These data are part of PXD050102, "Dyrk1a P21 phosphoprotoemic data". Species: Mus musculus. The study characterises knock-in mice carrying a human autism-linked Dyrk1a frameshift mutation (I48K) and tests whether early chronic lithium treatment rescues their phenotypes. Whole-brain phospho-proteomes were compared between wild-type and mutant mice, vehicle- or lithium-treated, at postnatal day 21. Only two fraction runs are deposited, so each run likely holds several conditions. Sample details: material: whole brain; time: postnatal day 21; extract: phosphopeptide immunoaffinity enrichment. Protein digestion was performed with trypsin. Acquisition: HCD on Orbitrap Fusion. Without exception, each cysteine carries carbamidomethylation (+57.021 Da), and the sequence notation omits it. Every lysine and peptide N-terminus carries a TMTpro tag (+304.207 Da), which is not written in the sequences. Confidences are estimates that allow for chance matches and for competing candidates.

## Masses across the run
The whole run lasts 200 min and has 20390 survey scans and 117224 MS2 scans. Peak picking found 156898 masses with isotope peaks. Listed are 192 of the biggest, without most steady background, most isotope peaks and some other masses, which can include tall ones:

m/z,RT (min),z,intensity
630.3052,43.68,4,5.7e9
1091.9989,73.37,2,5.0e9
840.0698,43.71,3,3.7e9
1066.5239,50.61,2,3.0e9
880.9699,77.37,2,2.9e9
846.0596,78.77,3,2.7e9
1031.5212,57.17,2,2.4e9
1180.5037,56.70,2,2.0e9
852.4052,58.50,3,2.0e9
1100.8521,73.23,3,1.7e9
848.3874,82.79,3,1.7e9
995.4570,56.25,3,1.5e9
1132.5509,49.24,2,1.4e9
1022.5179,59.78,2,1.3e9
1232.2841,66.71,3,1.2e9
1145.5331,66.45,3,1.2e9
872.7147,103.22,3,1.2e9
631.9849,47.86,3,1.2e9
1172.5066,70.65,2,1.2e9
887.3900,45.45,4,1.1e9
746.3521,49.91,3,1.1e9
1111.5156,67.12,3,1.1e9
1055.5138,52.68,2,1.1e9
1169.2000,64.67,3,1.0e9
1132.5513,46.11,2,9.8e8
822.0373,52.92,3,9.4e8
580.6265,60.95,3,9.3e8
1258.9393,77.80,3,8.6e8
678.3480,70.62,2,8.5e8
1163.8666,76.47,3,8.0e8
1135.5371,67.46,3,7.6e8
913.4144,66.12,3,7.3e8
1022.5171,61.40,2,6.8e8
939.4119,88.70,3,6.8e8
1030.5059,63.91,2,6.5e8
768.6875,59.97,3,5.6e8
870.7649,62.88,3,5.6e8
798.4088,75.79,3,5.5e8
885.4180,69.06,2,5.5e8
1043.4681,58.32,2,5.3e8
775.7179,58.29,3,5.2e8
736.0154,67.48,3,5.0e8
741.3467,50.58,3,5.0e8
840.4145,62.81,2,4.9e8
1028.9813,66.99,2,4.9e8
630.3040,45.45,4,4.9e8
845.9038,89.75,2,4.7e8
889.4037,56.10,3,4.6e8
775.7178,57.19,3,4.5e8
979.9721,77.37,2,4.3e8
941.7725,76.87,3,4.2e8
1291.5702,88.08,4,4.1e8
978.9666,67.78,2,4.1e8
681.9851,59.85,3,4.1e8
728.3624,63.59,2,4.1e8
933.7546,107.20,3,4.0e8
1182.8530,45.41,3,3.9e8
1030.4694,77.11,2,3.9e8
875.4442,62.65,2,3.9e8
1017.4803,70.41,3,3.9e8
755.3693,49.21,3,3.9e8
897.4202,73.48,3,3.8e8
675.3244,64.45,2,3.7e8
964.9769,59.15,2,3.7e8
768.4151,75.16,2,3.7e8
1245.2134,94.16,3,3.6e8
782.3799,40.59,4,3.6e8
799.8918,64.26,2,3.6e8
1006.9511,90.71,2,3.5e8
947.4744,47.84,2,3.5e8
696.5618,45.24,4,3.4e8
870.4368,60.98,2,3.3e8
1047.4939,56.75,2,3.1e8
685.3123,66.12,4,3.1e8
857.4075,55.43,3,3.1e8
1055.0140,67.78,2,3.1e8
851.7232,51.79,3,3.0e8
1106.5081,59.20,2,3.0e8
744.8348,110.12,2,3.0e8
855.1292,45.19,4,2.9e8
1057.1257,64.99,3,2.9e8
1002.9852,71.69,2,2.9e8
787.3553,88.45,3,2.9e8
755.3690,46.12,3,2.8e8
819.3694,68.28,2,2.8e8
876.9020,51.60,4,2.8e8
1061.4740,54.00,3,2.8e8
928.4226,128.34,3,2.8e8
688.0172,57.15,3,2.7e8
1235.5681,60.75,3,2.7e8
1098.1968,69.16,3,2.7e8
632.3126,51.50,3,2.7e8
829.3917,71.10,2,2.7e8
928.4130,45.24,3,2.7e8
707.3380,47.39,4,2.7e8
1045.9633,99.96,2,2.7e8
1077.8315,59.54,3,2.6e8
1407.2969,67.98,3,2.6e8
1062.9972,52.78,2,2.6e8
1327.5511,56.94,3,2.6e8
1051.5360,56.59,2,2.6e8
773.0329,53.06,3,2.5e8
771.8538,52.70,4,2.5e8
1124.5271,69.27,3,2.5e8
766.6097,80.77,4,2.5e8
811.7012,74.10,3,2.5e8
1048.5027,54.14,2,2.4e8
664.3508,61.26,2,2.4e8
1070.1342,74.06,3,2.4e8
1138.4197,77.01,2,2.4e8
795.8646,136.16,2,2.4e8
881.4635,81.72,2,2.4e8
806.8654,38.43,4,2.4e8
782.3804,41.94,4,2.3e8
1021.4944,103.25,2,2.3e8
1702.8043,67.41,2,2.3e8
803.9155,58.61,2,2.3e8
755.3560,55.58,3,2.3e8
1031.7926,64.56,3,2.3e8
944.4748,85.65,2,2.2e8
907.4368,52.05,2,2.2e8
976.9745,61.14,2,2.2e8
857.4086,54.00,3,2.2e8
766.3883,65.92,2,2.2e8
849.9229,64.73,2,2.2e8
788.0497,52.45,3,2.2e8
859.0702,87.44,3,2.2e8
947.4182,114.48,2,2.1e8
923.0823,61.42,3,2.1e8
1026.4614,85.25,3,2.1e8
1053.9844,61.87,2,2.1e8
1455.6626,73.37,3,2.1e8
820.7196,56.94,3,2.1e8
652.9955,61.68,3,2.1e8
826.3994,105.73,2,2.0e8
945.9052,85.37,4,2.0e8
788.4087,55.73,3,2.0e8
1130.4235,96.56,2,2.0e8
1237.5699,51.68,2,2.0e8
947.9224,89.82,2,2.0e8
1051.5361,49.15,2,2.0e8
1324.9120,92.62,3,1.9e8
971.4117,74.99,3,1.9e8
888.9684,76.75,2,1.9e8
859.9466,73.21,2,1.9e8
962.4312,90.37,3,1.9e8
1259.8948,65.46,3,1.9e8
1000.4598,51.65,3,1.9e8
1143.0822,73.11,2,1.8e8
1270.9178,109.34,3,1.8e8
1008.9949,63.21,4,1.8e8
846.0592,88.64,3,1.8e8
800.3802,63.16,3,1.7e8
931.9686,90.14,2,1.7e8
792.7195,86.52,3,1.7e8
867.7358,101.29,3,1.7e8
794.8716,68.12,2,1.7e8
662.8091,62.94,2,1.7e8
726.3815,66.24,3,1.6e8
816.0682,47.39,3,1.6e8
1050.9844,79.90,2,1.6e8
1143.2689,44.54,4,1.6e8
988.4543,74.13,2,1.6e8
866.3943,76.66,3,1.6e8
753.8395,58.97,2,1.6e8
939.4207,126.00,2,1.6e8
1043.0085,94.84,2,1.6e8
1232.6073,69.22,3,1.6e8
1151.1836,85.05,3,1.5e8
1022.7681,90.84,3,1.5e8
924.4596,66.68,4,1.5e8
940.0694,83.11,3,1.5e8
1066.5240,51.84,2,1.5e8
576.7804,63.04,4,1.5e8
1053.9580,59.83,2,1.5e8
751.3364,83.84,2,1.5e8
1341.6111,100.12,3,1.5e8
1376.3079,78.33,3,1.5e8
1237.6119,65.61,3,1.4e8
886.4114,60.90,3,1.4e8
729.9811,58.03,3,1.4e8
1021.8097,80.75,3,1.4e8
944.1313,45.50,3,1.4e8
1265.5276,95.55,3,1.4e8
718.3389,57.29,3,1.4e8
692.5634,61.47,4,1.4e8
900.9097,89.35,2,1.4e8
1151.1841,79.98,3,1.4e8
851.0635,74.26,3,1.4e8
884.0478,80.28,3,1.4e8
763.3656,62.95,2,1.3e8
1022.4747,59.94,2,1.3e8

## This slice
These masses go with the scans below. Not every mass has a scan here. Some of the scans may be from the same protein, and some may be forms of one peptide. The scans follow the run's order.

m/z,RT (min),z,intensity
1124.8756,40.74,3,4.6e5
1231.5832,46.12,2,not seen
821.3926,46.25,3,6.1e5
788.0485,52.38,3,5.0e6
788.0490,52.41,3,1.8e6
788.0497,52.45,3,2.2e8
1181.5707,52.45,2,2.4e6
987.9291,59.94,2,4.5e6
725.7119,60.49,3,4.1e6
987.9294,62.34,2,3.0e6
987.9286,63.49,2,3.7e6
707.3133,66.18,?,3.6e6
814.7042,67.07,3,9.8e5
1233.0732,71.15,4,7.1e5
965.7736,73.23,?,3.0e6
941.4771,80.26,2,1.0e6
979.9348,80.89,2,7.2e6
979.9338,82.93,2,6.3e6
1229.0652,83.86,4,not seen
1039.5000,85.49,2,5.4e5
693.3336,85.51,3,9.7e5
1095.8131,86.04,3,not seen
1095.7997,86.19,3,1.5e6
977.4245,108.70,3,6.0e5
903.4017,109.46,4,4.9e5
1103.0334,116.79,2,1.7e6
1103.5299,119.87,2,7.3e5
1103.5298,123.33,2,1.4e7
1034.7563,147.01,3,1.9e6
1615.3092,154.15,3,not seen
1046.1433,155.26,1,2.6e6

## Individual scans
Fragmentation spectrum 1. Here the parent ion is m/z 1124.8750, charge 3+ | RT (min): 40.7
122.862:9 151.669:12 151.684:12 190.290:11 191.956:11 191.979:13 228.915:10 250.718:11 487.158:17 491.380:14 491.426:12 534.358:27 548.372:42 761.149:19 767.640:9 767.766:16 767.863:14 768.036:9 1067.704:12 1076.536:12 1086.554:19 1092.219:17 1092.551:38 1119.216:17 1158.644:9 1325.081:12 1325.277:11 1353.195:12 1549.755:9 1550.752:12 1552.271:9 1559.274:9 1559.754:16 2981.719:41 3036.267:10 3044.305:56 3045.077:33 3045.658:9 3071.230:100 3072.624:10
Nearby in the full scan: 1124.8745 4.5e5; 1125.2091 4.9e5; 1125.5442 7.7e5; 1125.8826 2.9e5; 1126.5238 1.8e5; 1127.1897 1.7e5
Peptide call: DSPIQSCQDLTPVSHSQSETQM[+15.9949]GSK as its M+1 isotope
Match probability: 30%
Alternative assignments: ELPPGIGDMAELM[+15.9949]GGQDQHMDERDVRR, probability 15%; DSPIQSCQ[+0.9840]DLTPVSHSQSETQM[+15.9949]GSK, probability 5%; DSPIQSCQDLTPVSHSQSETQ[+0.9840]M[+15.9949]GSK, probability 5%; something else, probability 45%
Source protein: Netrin receptor DCC (Dcc, P70211), if the peptide is right
Assignments under the best match:
m/z 1092.551: b7
m/z 1076.536: y17^2
m/z 1550.752: b11 13C
m/z 1549.755: b11

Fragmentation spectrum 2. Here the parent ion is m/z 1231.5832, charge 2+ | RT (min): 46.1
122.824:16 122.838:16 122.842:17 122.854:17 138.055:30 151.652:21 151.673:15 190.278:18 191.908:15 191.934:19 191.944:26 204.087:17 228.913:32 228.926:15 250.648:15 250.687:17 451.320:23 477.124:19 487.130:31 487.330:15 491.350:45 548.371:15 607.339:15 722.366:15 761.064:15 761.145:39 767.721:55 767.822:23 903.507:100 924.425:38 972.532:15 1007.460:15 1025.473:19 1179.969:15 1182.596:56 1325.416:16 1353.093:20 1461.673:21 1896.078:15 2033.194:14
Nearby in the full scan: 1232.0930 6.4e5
Peptide call: SSQDSDTPAQAS[+79.9663]PPEEK
Match probability: 90%
Source protein: Rho GTPase-activating protein 27 (Arhgap27, A2AB59)
Assignments:
m/z 903.507: y5
m/z 1182.596: precursor-H3PO4^2
m/z 924.425: b6
m/z 451.320: y1
m/z 1461.673: b12-H3PO4
m/z 1025.473: b7
m/z 972.532: y6-H3PO4
m/z 1007.460: b7-H2O
m/z 722.366: b4
m/z 607.339: b3

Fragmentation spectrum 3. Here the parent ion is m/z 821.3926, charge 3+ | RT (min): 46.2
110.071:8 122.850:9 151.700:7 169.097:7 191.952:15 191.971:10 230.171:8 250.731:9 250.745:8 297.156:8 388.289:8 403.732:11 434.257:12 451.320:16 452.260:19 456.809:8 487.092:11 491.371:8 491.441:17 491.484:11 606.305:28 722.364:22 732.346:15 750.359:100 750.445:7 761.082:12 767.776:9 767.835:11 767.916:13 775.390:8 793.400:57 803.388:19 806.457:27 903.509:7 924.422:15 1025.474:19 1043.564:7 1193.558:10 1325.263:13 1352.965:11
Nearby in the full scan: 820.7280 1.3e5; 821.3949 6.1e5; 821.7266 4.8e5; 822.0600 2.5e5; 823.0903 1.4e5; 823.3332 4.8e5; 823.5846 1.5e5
The same neutral mass as scan 2, at another charge and at about the same time. Shared peaks include that scan's b4, b6, b7, y1 and y5.
Peptide call: SSQDSDTPAQAS[+79.9663]PPEEK
Match probability: 99%
Source protein: Rho GTPase-activating protein 27 (Arhgap27, A2AB59)
Assignments:
m/z 806.457: y4
m/z 722.364: b4
m/z 1025.474: b7
m/z 452.260: y5^2
m/z 451.320: y1
m/z 924.422: b6
m/z 403.732: y4^2
m/z 1193.558: b9
m/z 297.156: int(PAQ)
m/z 1043.564: y7-H3PO4
m/z 903.509: y5

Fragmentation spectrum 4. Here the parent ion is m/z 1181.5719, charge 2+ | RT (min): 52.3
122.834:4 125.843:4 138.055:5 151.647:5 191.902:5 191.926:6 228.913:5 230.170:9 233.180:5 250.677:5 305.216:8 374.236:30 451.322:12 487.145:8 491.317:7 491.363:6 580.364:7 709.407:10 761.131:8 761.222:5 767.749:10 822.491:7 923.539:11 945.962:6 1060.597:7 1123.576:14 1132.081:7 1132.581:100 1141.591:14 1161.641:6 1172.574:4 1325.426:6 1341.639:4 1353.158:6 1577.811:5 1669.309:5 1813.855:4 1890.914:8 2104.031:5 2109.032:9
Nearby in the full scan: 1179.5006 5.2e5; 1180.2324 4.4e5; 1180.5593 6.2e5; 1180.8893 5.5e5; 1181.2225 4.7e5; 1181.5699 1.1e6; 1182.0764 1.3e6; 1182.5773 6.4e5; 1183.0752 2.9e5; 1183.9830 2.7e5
Peptide call: S[+79.9663]PSESAEETHTLEEK
Match probability: 99%
Source protein: Ran-binding protein 3 (Ranbp3, Q9CT10)
Assignments:
m/z 1132.581: precursor-H3PO4^2
m/z 451.322: y1
m/z 923.539: y5
m/z 709.407: y3
m/z 305.216: intact tag
m/z 1890.914: y14
m/z 580.364: y2
m/z 1060.597: y6
m/z 822.491: y4
m/z 1161.641: y7
m/z 945.962: y14^2
m/z 1577.811: y11
m/z 1813.855: b14-H3PO4
m/z 1341.639: b10-H3PO4
m/z 1172.574: precursor-H2O^2

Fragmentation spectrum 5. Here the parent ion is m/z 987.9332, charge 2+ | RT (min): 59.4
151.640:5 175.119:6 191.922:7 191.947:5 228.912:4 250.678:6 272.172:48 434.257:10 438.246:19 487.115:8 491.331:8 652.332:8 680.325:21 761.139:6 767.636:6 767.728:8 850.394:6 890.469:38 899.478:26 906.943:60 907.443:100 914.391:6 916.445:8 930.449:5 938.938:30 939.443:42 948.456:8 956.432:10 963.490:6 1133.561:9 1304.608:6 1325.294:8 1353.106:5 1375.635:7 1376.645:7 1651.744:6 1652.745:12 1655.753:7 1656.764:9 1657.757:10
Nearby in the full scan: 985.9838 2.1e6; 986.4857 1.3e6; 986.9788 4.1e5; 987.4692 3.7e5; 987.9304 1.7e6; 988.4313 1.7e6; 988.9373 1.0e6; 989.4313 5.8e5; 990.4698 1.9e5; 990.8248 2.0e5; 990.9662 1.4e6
Peptide call: EMDM[+15.9949]SPEEVAPS[+79.9663]PR
Match probability: 90%
Source protein: E3 ubiquitin-protein ligase TRIM32 (Trim32, Q8CH72)
Assignments:
m/z 272.172: y2
m/z 939.443: precursor-H3PO4^2 13C
m/z 938.938: precursor-H3PO4^2
m/z 680.325: b3
m/z 438.246: y4-H3PO4
m/z 434.257: b1
m/z 652.332: a3
m/z 1376.645: b10-CH4SO 13C
m/z 1375.635: b10-CH4SO
m/z 175.119: y1
m/z 914.391: b5
m/z 1304.608: b9-CH4SO
m/z 963.490: y9-H3PO4
m/z 850.394: b5-CH4SO

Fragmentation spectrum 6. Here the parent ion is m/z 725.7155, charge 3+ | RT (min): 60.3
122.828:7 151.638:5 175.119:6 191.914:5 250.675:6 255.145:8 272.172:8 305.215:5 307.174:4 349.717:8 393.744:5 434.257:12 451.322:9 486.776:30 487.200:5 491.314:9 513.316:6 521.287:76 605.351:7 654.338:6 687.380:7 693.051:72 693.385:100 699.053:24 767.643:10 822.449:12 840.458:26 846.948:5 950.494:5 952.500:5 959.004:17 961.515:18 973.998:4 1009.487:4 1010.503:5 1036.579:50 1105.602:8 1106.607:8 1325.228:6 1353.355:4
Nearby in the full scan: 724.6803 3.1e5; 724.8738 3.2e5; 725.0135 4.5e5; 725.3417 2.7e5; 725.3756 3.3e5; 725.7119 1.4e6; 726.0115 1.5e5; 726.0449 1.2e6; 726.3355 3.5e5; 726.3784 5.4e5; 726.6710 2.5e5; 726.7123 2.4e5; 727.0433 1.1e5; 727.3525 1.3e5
Peptide call: EPVRADS[+79.9663]PVPTEQLPR
Match probability: 99%
Source protein: Mediator of RNA polymerase II transcription subunit 26 (Med26, Q7TN02)
Assignments:
m/z 693.385: precursor-H3PO4^3 13C
m/z 521.287: b7-H3PO4^2
m/z 693.051: precursor-H3PO4^3
m/z 1036.579: y9
m/z 486.776: b6^2
m/z 840.458: y7
m/z 822.449: y7-H2O
m/z 434.257: b1
m/z 1106.607: y10-H3PO4 13C
m/z 272.172: y2
m/z 1105.602: y10-H3PO4
m/z 255.145: y2-NH3
m/z 175.119: y1
m/z 513.316: y4
m/z 393.744: b4^2
m/z 305.215: intact tag
m/z 846.948: b13-H3PO4^2

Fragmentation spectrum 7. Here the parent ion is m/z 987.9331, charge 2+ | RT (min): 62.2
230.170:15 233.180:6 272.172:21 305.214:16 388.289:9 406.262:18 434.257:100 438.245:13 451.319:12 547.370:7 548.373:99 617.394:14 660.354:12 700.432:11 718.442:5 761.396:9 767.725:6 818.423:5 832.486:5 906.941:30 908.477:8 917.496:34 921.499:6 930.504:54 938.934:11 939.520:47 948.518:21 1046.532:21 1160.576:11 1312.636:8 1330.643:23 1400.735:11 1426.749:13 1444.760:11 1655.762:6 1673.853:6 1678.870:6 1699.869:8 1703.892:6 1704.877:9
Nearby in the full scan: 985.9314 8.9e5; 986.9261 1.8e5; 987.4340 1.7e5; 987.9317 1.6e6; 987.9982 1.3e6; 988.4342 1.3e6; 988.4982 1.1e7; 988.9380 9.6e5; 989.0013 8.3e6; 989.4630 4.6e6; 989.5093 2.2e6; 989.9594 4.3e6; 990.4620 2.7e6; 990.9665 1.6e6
Peptide call: EMDM[+15.9949]SPEEVAPS[+79.9663]PR
Match probability: 45%
Alternative assignments: EM[+15.9949]DMSPEEVAPS[+79.9663]PR, probability 10%; something else, probability 45%
Source protein: E3 ubiquitin-protein ligase TRIM32 (Trim32, Q8CH72), if the peptide is right
Assignments under the best match:
m/z 434.257: b1
m/z 272.172: y2
m/z 406.262: a1
m/z 305.214: intact tag
m/z 438.245: y4-H3PO4
m/z 938.934: precursor-H3PO4^2

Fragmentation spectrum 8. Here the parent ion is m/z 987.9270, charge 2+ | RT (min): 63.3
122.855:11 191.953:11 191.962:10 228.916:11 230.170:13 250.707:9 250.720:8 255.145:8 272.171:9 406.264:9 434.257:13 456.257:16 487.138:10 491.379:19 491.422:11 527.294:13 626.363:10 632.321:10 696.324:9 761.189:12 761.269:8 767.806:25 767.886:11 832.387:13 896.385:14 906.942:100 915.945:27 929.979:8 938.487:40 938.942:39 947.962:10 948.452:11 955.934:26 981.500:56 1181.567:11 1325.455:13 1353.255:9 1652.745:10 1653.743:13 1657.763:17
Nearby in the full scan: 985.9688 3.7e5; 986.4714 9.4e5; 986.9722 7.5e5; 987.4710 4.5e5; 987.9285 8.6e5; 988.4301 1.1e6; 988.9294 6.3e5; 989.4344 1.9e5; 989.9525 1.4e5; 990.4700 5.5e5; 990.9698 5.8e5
Peptide call: EM[+15.9949]DMS[+79.9663]PEEVAPSPR
Match probability: 99%
Source protein: E3 ubiquitin-protein ligase TRIM32 (Trim32, Q8CH72)
Assignments:
m/z 981.500: y9
m/z 938.942: precursor-H3PO4^2
m/z 955.934: precursor-CH4SO^2
m/z 456.257: y4
m/z 896.385: b5-H3PO4
m/z 527.294: y5
m/z 434.257: b1
m/z 1181.567: y11-H3PO4
m/z 632.321: b3-CH4SO
m/z 626.363: y6
m/z 406.264: a1
m/z 272.171: y2
m/z 696.324: b3
m/z 255.145: y2-NH3

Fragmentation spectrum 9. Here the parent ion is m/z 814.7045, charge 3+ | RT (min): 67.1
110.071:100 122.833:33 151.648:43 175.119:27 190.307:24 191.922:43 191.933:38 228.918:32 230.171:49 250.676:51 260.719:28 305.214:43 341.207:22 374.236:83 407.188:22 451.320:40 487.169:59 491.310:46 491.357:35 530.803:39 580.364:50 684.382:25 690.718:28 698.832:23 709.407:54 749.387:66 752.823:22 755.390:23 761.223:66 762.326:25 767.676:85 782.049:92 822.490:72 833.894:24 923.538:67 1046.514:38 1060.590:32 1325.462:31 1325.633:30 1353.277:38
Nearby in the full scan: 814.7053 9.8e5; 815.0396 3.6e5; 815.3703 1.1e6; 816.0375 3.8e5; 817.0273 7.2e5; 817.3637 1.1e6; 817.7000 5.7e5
Against scan 4, the neutral mass is about 79.96 Da heavier. Shared peaks include that scan's y1, y2, y3, y4, y5 and y6.
Peptide call: S[+79.9663]PSES[+79.9663]AEETHTLEEK
Match probability: 50%
Alternative assignments: S[+79.9663]PS[+79.9663]ESAEETHTLEEK, probability 35%; something else, probability 15%
Source protein: Ran-binding protein 3 (Ranbp3, Q9CT10)
Assignments under the best match:
m/z 110.071: immonium H
m/z 782.049: precursor-H3PO4^3
m/z 822.490: y4
m/z 923.538: y5
m/z 709.407: y3
m/z 580.364: y2
m/z 305.214: intact tag
m/z 451.320: y1
m/z 530.803: y6^2
m/z 1060.590: y6

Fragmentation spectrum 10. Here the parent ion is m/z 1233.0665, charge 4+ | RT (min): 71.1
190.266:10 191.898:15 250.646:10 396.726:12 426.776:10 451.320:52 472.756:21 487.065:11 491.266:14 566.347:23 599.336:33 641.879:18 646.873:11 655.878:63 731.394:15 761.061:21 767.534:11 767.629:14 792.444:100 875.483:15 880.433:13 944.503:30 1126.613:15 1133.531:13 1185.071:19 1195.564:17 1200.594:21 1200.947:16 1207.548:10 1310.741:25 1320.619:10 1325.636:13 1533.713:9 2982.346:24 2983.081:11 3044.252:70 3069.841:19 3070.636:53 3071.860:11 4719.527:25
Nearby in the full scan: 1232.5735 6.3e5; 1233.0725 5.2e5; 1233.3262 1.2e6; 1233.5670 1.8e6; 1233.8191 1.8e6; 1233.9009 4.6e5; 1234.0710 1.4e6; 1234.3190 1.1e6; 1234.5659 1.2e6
Peptide call: KDEESIPM[+15.9949]ETEETHLEDTAESQQNGEEGTST[+79.9663]PEDK
Match probability: 50%
Alternative assignments: something else, probability 50%
Source protein: SWI/SNF-related matrix-associated actin-dependent regulator of chromatin subfamily E member 1 (Smarce1, O54941), if the peptide is right
Assignments:
m/z 792.444: y4
m/z 655.878: b6^2
m/z 451.320: y1
m/z 599.336: b5^2
m/z 1310.741: b6
m/z 566.347: y2
m/z 875.483: y5-H3PO4
m/z 396.726: y4^2
m/z 646.873: b6-H2O^2
m/z 426.776: b2^2

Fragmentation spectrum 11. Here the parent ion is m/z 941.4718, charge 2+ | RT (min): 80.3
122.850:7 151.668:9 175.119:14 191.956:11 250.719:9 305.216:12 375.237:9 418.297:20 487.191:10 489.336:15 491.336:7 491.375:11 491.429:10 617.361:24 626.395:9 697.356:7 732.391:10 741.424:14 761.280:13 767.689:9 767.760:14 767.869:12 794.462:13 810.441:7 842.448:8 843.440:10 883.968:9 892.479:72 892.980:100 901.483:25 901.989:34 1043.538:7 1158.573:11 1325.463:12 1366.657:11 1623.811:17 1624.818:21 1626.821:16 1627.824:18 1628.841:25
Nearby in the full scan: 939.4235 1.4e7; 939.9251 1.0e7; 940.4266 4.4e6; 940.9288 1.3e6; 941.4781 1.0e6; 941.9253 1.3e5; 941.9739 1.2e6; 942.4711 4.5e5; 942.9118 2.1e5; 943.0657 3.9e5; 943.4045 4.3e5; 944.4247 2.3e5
Peptide call: LAHDS[+79.9663]LEDLEVTR
Match probability: 99%
Source protein: Polyamine-transporting ATPase 13A3 (Atp13a3, Q5XF89)
Assignments:
m/z 892.980: precursor-H3PO4^2 13C
m/z 892.479: precursor-H3PO4^2
m/z 617.361: y5
m/z 418.297: b1
m/z 489.336: b2
m/z 741.424: b4
m/z 175.119: y1
m/z 305.216: intact tag
m/z 1366.657: y12-H3PO4
m/z 1158.573: y10-H3PO4
m/z 732.391: y6
m/z 375.237: y3
m/z 626.395: b3
m/z 1043.538: y9-H3PO4
m/z 810.441: b5-H3PO4

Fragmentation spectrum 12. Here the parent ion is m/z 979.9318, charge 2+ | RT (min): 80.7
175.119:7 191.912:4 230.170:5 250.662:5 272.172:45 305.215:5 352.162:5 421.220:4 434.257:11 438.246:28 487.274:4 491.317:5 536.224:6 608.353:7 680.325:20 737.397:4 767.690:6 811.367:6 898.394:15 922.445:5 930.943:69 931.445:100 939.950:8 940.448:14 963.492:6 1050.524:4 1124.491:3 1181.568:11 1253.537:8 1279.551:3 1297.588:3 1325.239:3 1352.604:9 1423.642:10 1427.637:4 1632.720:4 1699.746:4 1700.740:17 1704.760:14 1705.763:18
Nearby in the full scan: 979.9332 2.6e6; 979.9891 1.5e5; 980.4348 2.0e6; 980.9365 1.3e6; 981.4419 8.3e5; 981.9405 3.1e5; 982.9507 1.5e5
Relative to scan 8, the neutral mass is about 15.99 Da lighter. The peaks in common include scan 8's b1 and y2. Moved by the same mass: that scan's b3 to 680.325.
Peptide call: EMDMSPEEVAPS[+79.9663]PR
Match probability: 99%
Source protein: E3 ubiquitin-protein ligase TRIM32 (Trim32, Q8CH72)
Assignments:
m/z 931.445: precursor-H3PO4^2 13C
m/z 930.943: precursor-H3PO4^2
m/z 272.172: y2
m/z 438.246: y4-H3PO4
m/z 680.325: b3
m/z 898.394: b5
m/z 434.257: b1
m/z 1181.568: y11-H3PO4
m/z 1423.642: b10
m/z 1352.604: b9
m/z 1253.537: b8
m/z 175.119: y1
m/z 608.353: y6-H3PO4
m/z 963.492: y9-H3PO4
m/z 811.367: b4
m/z 536.224: y4
m/z 305.215: intact tag
m/z 1427.637: y13-H3PO4
m/z 1050.524: y10-H3PO4
m/z 737.397: y7-H3PO4
m/z 1124.491: b7
m/z 1279.551: y11

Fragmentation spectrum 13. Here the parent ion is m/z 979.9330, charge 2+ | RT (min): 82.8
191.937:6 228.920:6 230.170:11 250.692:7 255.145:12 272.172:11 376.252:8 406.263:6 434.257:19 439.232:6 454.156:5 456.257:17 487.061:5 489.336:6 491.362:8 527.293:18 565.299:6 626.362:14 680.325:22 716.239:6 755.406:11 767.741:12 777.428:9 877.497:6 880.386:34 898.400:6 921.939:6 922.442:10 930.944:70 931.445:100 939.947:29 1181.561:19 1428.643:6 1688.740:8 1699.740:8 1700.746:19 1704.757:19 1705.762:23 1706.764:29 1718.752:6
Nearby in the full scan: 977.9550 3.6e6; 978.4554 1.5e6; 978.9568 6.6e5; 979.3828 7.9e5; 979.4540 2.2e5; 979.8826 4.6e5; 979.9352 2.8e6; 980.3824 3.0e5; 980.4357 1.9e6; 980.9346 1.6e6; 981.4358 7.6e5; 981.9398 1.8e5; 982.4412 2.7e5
Same precursor as scan 12, but 2 min later. A modification may sit on another residue here, which would move the fragments between the two sites. The peaks in common include that scan's b1, b3 and y2.
Peptide call: EMDMS[+79.9663]PEEVAPSPR
Match probability: 99%
Source protein: E3 ubiquitin-protein ligase TRIM32 (Trim32, Q8CH72)
Assignments:
m/z 931.445: precursor-H3PO4^2 13C
m/z 930.944: precursor-H3PO4^2
m/z 880.386: b5-H3PO4
m/z 680.325: b3
m/z 434.257: b1
m/z 1181.561: y11-H3PO4
m/z 527.293: y5
m/z 456.257: y4
m/z 626.362: y6
m/z 255.145: y2-NH3
m/z 755.406: y7
m/z 272.172: y2
m/z 565.299: b2
m/z 406.263: a1
m/z 439.232: y4-NH3

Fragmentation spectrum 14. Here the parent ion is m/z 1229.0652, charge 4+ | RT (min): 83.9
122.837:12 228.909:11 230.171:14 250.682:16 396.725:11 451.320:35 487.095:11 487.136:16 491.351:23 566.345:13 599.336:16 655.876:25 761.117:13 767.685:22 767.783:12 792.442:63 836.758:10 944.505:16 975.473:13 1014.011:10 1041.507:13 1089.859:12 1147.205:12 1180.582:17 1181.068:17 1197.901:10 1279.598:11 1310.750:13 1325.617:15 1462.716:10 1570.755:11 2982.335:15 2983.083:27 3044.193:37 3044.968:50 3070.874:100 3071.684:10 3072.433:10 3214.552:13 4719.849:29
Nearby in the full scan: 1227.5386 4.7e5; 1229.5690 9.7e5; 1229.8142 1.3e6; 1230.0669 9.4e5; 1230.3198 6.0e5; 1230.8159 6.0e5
Peptide call: KDEESIPMETEETHLEDTAESQQNGEEGTST[+79.9663]PEDK
Match probability: 30%
Alternative assignments: KDEESIPMETEETHLEDTAESQQNGEEGTS[+79.9663]TPEDK, probability 10%; KDEESIPMETEETHLEDTAES[+79.9663]QQNGEEGTSTPEDK, probability 5%; KDEESIPMETEETHLEDTAESQQNGEEGT[+79.9663]STPEDK, probability 5%; something else, probability 50%
Source protein: SWI/SNF-related matrix-associated actin-dependent regulator of chromatin subfamily E member 1 (Smarce1, O54941), if the peptide is right
Assignments under the best match:
m/z 792.442: y4
m/z 451.320: y1
m/z 655.876: b6^2
m/z 599.336: b5^2
m/z 1310.750: b6
m/z 566.345: y2
m/z 396.725: y4^2
m/z 1014.011: b12^2

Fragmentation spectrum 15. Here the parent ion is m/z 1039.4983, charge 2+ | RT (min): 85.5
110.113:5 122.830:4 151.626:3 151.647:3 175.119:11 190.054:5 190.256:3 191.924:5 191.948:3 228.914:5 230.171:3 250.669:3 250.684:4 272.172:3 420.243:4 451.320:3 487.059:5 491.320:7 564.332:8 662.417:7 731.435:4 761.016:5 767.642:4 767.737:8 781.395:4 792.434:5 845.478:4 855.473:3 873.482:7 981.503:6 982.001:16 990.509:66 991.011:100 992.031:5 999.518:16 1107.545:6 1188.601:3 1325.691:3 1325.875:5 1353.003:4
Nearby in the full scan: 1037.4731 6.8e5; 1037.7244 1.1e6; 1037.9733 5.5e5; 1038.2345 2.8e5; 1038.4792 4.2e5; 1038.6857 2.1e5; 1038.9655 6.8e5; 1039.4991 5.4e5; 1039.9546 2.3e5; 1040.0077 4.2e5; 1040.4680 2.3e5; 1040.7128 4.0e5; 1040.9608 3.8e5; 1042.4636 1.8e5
Peptide call: DRFS[+79.9663]AEDEALSNIAR
Match probability: 90%
Source protein: Leucine-rich repeat flightless-interacting protein 2 (Lrrfip2, Q91WK0)
Assignments:
m/z 991.011: precursor-H3PO4^2 13C
m/z 990.509: precursor-H3PO4^2
m/z 175.119: y1
m/z 873.482: y8
m/z 1107.545: b7-H3PO4
m/z 792.434: b4-H3PO4
m/z 420.243: b1
m/z 855.473: y8-H2O
m/z 1188.601: y11

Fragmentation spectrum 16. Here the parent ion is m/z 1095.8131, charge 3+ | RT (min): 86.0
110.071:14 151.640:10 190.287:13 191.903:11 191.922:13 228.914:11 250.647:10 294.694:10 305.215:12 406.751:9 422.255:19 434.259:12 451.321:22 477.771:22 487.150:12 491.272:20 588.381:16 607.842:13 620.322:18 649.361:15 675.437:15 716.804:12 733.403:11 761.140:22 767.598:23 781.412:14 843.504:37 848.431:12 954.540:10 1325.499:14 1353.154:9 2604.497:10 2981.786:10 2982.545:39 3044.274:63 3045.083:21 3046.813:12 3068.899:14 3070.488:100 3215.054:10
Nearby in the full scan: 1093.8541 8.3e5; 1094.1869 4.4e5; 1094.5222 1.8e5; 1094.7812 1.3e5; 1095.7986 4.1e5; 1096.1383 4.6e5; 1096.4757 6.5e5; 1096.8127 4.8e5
Peptide call: EADIDS[+79.9663]SDES[+79.9663]DVEEDVDQPSAHK
Match probability: 30%
Alternative assignments: EADIDS[+79.9663]S[+79.9663]DESDVEEDVDQPSAHK, probability 30%; EADIDSS[+79.9663]DES[+79.9663]DVEEDVDQPSAHK, probability 25%
Source protein: Cleavage and polyadenylation specificity factor subunit 2 (Cpsf2, O35218)
Assignments under the best match:
m/z 843.504: y5
m/z 451.321: y1
m/z 477.771: y6-NH3^2
m/z 422.255: y5^2
m/z 620.322: b3
m/z 588.381: y2
m/z 110.071: immonium H
m/z 305.215: intact tag
m/z 848.431: b5
m/z 434.259: b1
m/z 733.403: b4
m/z 294.694: y2^2
m/z 954.540: y6-NH3

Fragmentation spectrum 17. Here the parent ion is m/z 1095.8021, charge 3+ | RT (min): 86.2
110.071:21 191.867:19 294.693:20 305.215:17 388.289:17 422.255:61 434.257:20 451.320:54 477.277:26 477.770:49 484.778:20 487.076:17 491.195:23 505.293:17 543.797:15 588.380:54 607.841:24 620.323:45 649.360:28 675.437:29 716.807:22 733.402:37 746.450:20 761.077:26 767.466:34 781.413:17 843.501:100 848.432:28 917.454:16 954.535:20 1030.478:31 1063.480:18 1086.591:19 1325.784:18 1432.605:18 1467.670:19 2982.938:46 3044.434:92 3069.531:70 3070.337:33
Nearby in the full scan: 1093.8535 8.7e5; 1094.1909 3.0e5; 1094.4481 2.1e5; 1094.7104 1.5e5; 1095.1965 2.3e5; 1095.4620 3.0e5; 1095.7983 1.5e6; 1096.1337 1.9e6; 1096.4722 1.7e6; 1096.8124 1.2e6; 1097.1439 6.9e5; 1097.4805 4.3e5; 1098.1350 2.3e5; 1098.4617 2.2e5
Peptide call: EADIDS[+79.9663]SDES[+79.9663]DVEEDVDQPSAHK
Match probability: 45%
Alternative assignments: EADIDS[+79.9663]S[+79.9663]DESDVEEDVDQPSAHK, probability 30%; EADIDSS[+79.9663]DES[+79.9663]DVEEDVDQPSAHK, probability 20%
Source protein: Cleavage and polyadenylation specificity factor subunit 2 (Cpsf2, O35218)
Assignments under the best match:
m/z 843.501: y5
m/z 422.255: y5^2
m/z 451.320: y1
m/z 588.380: y2
m/z 477.770: y6-NH3^2
m/z 620.323: b3
m/z 733.402: b4
m/z 848.432: b5
m/z 477.277: y6-H2O^2
m/z 110.071: immonium H
m/z 294.693: y2^2
m/z 746.450: y4
m/z 954.535: y6-NH3
m/z 434.257: b1
m/z 1086.591: y7
m/z 505.293: b2
m/z 305.215: intact tag
m/z 917.454: b6-H3PO4
m/z 543.797: y7^2

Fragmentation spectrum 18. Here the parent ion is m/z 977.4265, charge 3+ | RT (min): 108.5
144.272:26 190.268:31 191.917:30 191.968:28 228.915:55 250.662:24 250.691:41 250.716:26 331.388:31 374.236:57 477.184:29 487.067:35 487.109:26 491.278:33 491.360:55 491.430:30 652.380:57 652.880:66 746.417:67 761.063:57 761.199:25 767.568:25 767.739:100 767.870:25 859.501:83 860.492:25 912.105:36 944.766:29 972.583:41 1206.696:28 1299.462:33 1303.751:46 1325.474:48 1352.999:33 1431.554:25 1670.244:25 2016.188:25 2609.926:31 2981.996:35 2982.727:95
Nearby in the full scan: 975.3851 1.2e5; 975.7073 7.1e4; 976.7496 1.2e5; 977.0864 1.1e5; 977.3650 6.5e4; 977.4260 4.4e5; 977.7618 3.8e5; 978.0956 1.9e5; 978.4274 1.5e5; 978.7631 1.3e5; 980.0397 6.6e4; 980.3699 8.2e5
Peptide call: S[+79.9663]PAGS[+79.9663]EDCDDEPPHLIALSSVNR
Match probability: 60%
Alternative assignments: something else, probability 40%
Source protein: Serine/threonine-protein kinase RIO2 (Riok2, Q9CQS5), if the peptide is right
Assignments:
m/z 859.501: y8
m/z 746.417: y7
m/z 652.880: y12^2 13C
m/z 652.380: y12^2
m/z 1303.751: y12
m/z 972.583: y9
m/z 944.766: precursor-H3PO4^3
m/z 1206.696: y11

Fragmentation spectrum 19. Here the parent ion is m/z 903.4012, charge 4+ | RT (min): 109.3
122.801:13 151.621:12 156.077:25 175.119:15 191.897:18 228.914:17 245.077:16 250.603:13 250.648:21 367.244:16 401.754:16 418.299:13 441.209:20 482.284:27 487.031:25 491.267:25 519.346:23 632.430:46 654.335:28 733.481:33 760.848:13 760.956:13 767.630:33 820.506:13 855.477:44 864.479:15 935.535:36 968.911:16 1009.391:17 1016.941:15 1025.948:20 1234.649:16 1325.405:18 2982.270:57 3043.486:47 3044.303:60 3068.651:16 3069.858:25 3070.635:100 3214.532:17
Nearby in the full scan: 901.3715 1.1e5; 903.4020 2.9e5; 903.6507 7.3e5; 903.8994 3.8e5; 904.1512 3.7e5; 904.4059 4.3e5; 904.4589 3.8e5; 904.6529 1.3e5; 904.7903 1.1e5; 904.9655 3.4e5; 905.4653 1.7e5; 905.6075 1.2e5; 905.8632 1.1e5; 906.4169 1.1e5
Peptide call: LTLTSDES[+79.9663]TLIEDGNGRS[+79.9663]DGSLDDGDGIHR as its M+1 isotope
Match probability: 20%
Alternative assignments: LTLTSDES[+79.9663]TLIEDGNGRSDGS[+79.9663]LDDGDGIHR as its M+1 isotope, probability 20%; LTLTSDESTLIEDGNGRS[+79.9663]DGS[+79.9663]LDDGDGIHR as its M+1 isotope, probability 20%; LTLTSDEST[+79.9663]LIEDGNGRS[+79.9663]DGSLDDGDGIHR as its M+1 isotope, probability 10%; something else, probability 30%
Source protein: Serine incorporator 1 (Serinc1, Q9QZI8), if the peptide is right
Assignments under the best match:
m/z 632.430: b3
m/z 935.535: b6
m/z 733.481: b4
m/z 654.335: y6
m/z 482.284: y4
m/z 519.346: b2
m/z 1234.649: b9-H3PO4
m/z 175.119: y1
m/z 418.299: b1
m/z 820.506: b5

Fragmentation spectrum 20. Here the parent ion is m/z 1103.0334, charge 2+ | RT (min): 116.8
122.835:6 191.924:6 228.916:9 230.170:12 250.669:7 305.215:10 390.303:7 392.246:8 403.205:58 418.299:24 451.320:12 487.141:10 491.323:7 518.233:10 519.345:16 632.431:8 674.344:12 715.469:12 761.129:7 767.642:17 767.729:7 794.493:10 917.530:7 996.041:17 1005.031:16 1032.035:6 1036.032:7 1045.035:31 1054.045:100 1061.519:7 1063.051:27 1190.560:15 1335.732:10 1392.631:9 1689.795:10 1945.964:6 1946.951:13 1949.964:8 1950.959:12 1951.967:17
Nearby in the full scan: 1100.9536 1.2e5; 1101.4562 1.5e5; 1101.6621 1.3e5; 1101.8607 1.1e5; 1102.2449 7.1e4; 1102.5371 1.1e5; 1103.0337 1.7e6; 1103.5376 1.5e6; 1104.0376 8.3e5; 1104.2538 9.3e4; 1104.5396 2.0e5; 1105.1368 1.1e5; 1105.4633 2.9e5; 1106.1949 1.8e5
Peptide call: LTLT[+79.9663]SDESTLIEDGNGR
Match probability: 90%
Alternative assignments: LTLTS[+79.9663]DESTLIEDGNGR, probability 5%
Source protein: Serine incorporator 1 (Serinc1, Q9QZI8)
Assignments under the best match:
m/z 1054.045: precursor-H3PO4^2
m/z 403.205: y4
m/z 418.299: b1
m/z 519.345: b2
m/z 1190.560: y11
m/z 715.469: b4-H3PO4
m/z 1689.795: y16-H3PO4
m/z 518.233: y5
m/z 305.215: intact tag
m/z 1392.631: y13
m/z 632.431: b3
m/z 1061.519: y10
m/z 390.303: a1
m/z 917.530: b6-H3PO4

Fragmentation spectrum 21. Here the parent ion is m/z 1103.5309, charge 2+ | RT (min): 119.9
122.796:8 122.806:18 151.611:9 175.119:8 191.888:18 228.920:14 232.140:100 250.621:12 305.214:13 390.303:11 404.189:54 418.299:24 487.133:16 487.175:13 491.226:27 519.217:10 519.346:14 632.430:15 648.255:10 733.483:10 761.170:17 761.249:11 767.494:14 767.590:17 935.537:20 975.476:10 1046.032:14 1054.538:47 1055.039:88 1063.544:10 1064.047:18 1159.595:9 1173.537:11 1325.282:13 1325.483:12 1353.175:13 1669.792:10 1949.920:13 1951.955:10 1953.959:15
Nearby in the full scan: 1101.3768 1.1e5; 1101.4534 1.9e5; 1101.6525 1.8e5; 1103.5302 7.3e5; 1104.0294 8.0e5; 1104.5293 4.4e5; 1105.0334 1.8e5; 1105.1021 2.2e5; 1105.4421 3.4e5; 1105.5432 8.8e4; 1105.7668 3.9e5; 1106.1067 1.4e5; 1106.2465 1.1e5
Against scan 20, this peptide measures about 0.99 Da heavier. Recurring here: that scan's b1, b2 and b3. Shifted by that mass: scan 20's y5 to 519.217.
Peptide call: LTLTSDES[+79.9663]TLIEDGN[+0.9840]GR
Match probability: 85%
Alternative assignments: something else, probability 15%
Source protein: Serine incorporator 1 (Serinc1, Q9QZI8)
Assignments:
m/z 232.140: y2
m/z 1055.039: precursor-H3PO4^2 13C
m/z 404.189: y4
m/z 1054.538: precursor-H3PO4^2
m/z 418.299: b1
m/z 935.537: b6
m/z 632.430: b3
m/z 519.346: b2
m/z 305.214: intact tag
m/z 1173.537: y11-H3PO4
m/z 390.303: a1
m/z 733.483: b4
m/z 648.255: y6
m/z 519.217: y5
m/z 975.476: y9
m/z 175.119: y1

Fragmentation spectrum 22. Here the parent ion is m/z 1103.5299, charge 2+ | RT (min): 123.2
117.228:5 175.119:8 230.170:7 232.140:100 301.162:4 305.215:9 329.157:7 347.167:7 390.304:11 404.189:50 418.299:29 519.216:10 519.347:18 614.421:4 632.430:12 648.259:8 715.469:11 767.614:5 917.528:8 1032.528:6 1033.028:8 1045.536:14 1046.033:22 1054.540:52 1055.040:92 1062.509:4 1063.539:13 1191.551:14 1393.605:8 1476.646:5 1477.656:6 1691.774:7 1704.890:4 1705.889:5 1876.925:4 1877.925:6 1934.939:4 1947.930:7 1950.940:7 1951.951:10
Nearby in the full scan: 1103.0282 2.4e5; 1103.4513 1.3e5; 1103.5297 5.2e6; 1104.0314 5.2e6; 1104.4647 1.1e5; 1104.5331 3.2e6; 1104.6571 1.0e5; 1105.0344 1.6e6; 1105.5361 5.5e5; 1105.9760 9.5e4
Same precursor as scan 21, but 3 min later. Recurring here: that scan's b1, b2, b3, y1, y2, y4, y5 and y6.
Peptide call: LTLTSDES[+79.9663]TLIEDGN[+0.9840]GR
Match probability: 90%
Source protein: Serine incorporator 1 (Serinc1, Q9QZI8)
Assignments:
m/z 232.140: y2
m/z 1055.040: precursor-H3PO4^2 13C
m/z 1054.540: precursor-H3PO4^2
m/z 404.189: y4
m/z 418.299: b1
m/z 519.347: b2
m/z 632.430: b3
m/z 715.469: b4-H2O
m/z 390.304: a1
m/z 519.216: y5
m/z 305.215: intact tag
m/z 175.119: y1
m/z 648.259: y6
m/z 917.528: b6-H2O
m/z 347.167: y3
m/z 329.157: y3-H2O
m/z 1877.925: b15-H3PO4 13C
m/z 1477.656: y14-H3PO4 13C
m/z 1705.889: b13-H3PO4 13C
m/z 1476.646: y14-H3PO4
m/z 1876.925: b15-H3PO4
m/z 1704.890: b13-H3PO4
m/z 614.421: b3-H2O

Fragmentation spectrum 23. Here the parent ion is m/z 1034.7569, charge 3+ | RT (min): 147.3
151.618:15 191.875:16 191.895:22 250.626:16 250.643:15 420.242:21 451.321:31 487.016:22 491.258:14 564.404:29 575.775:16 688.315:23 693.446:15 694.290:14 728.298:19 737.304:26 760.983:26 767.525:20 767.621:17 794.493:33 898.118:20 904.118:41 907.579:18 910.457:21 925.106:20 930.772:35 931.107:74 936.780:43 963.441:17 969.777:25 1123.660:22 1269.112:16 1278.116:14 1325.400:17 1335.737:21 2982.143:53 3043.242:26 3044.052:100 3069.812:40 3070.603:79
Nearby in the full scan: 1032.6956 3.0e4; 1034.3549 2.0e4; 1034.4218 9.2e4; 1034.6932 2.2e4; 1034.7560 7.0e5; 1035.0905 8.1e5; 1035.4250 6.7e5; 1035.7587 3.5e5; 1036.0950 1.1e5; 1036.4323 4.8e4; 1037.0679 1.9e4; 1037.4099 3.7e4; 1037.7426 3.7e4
Peptide call: no confident match

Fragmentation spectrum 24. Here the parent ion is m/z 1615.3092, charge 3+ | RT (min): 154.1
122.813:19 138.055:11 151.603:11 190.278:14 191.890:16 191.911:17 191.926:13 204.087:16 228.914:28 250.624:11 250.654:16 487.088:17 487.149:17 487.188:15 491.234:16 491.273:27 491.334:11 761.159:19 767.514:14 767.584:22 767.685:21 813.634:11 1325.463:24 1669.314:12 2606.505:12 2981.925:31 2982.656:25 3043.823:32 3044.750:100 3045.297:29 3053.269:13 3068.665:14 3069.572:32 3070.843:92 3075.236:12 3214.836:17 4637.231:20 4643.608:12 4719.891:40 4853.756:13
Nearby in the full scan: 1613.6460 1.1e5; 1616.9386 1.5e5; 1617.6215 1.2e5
Peptide call: unassigned

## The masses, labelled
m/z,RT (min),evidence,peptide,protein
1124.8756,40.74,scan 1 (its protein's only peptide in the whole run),DSPIQSCQDLTPVSHSQSETQM[+15.9949]GSK as its M+1 isotope (only a guess),"Dcc, if the peptide is right (rests on one peptide)"
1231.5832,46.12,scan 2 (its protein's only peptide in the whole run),SSQDSDTPAQAS[+79.9663]PPEEK,Arhgap27 (rests on one peptide)
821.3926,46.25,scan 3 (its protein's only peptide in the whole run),SSQDSDTPAQAS[+79.9663]PPEEK,Arhgap27 (rests on one peptide)
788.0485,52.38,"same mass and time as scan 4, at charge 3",S[+79.9663]PSESAEETHTLEEK,Ranbp3
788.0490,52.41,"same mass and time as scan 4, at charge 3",S[+79.9663]PSESAEETHTLEEK,Ranbp3
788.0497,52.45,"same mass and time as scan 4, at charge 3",S[+79.9663]PSESAEETHTLEEK,Ranbp3
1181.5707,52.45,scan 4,S[+79.9663]PSESAEETHTLEEK,Ranbp3
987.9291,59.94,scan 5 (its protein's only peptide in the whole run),EMDM[+15.9949]SPEEVAPS[+79.9663]PR,Trim32 (rests on one peptide)
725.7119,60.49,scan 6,EPVRADS[+79.9663]PVPTEQLPR,Med26
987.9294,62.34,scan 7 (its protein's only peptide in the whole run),EMDM[+15.9949]SPEEVAPS[+79.9663]PR (only a guess),"Trim32, if the peptide is right (rests on one peptide)"
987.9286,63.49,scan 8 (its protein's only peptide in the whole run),EM[+15.9949]DMS[+79.9663]PEEVAPSPR,Trim32 (rests on one peptide)
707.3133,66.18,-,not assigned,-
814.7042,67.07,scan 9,S[+79.9663]PSES[+79.9663]AEETHTLEEK (site uncertain),Ranbp3
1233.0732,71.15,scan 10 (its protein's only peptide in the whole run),KDEESIPM[+15.9949]ETEETHLEDTAESQQNGEEGTST[+79.9663]PEDK (uncertain),"Smarce1, if the peptide is right (rests on one peptide)"
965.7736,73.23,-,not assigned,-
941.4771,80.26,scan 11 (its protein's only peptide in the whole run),LAHDS[+79.9663]LEDLEVTR,Atp13a3 (rests on one peptide)
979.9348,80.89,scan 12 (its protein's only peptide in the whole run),EMDMSPEEVAPS[+79.9663]PR,Trim32 (rests on one peptide)
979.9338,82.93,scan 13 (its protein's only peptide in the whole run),EMDMS[+79.9663]PEEVAPSPR,Trim32 (rests on one peptide)
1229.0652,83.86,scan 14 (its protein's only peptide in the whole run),KDEESIPMETEETHLEDTAESQQNGEEGTST[+79.9663]PEDK (only a guess),"Smarce1, if the peptide is right (rests on one peptide)"
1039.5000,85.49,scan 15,DRFS[+79.9663]AEDEALSNIAR,Lrrfip2
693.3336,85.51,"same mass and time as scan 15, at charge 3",DRFS[+79.9663]AEDEALSNIAR,Lrrfip2
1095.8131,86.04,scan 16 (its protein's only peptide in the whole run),EADIDS[+79.9663]SDES[+79.9663]DVEEDVDQPSAHK (site uncertain),Cpsf2 (rests on one peptide)
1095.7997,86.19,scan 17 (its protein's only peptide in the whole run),EADIDS[+79.9663]SDES[+79.9663]DVEEDVDQPSAHK (site uncertain),Cpsf2 (rests on one peptide)
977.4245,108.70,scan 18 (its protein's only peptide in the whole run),S[+79.9663]PAGS[+79.9663]EDCDDEPPHLIALSSVNR (uncertain),"Riok2, if the peptide is right (rests on one peptide)"
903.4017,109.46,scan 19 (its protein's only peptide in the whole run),LTLTSDES[+79.9663]TLIEDGNGRS[+79.9663]DGSLDDGDGIHR as its M+1 isotope (only a guess),"Serinc1, if the peptide is right (rests on one peptide)"
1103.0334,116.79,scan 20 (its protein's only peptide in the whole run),LTLT[+79.9663]SDESTLIEDGNGR (site uncertain),Serinc1 (rests on one peptide)
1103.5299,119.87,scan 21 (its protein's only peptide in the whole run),LTLTSDES[+79.9663]TLIEDGN[+0.9840]GR,Serinc1 (rests on one peptide)
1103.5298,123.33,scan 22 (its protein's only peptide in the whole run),LTLTSDES[+79.9663]TLIEDGN[+0.9840]GR,Serinc1 (rests on one peptide)
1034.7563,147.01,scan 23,not assigned,-
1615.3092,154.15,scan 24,not assigned,-
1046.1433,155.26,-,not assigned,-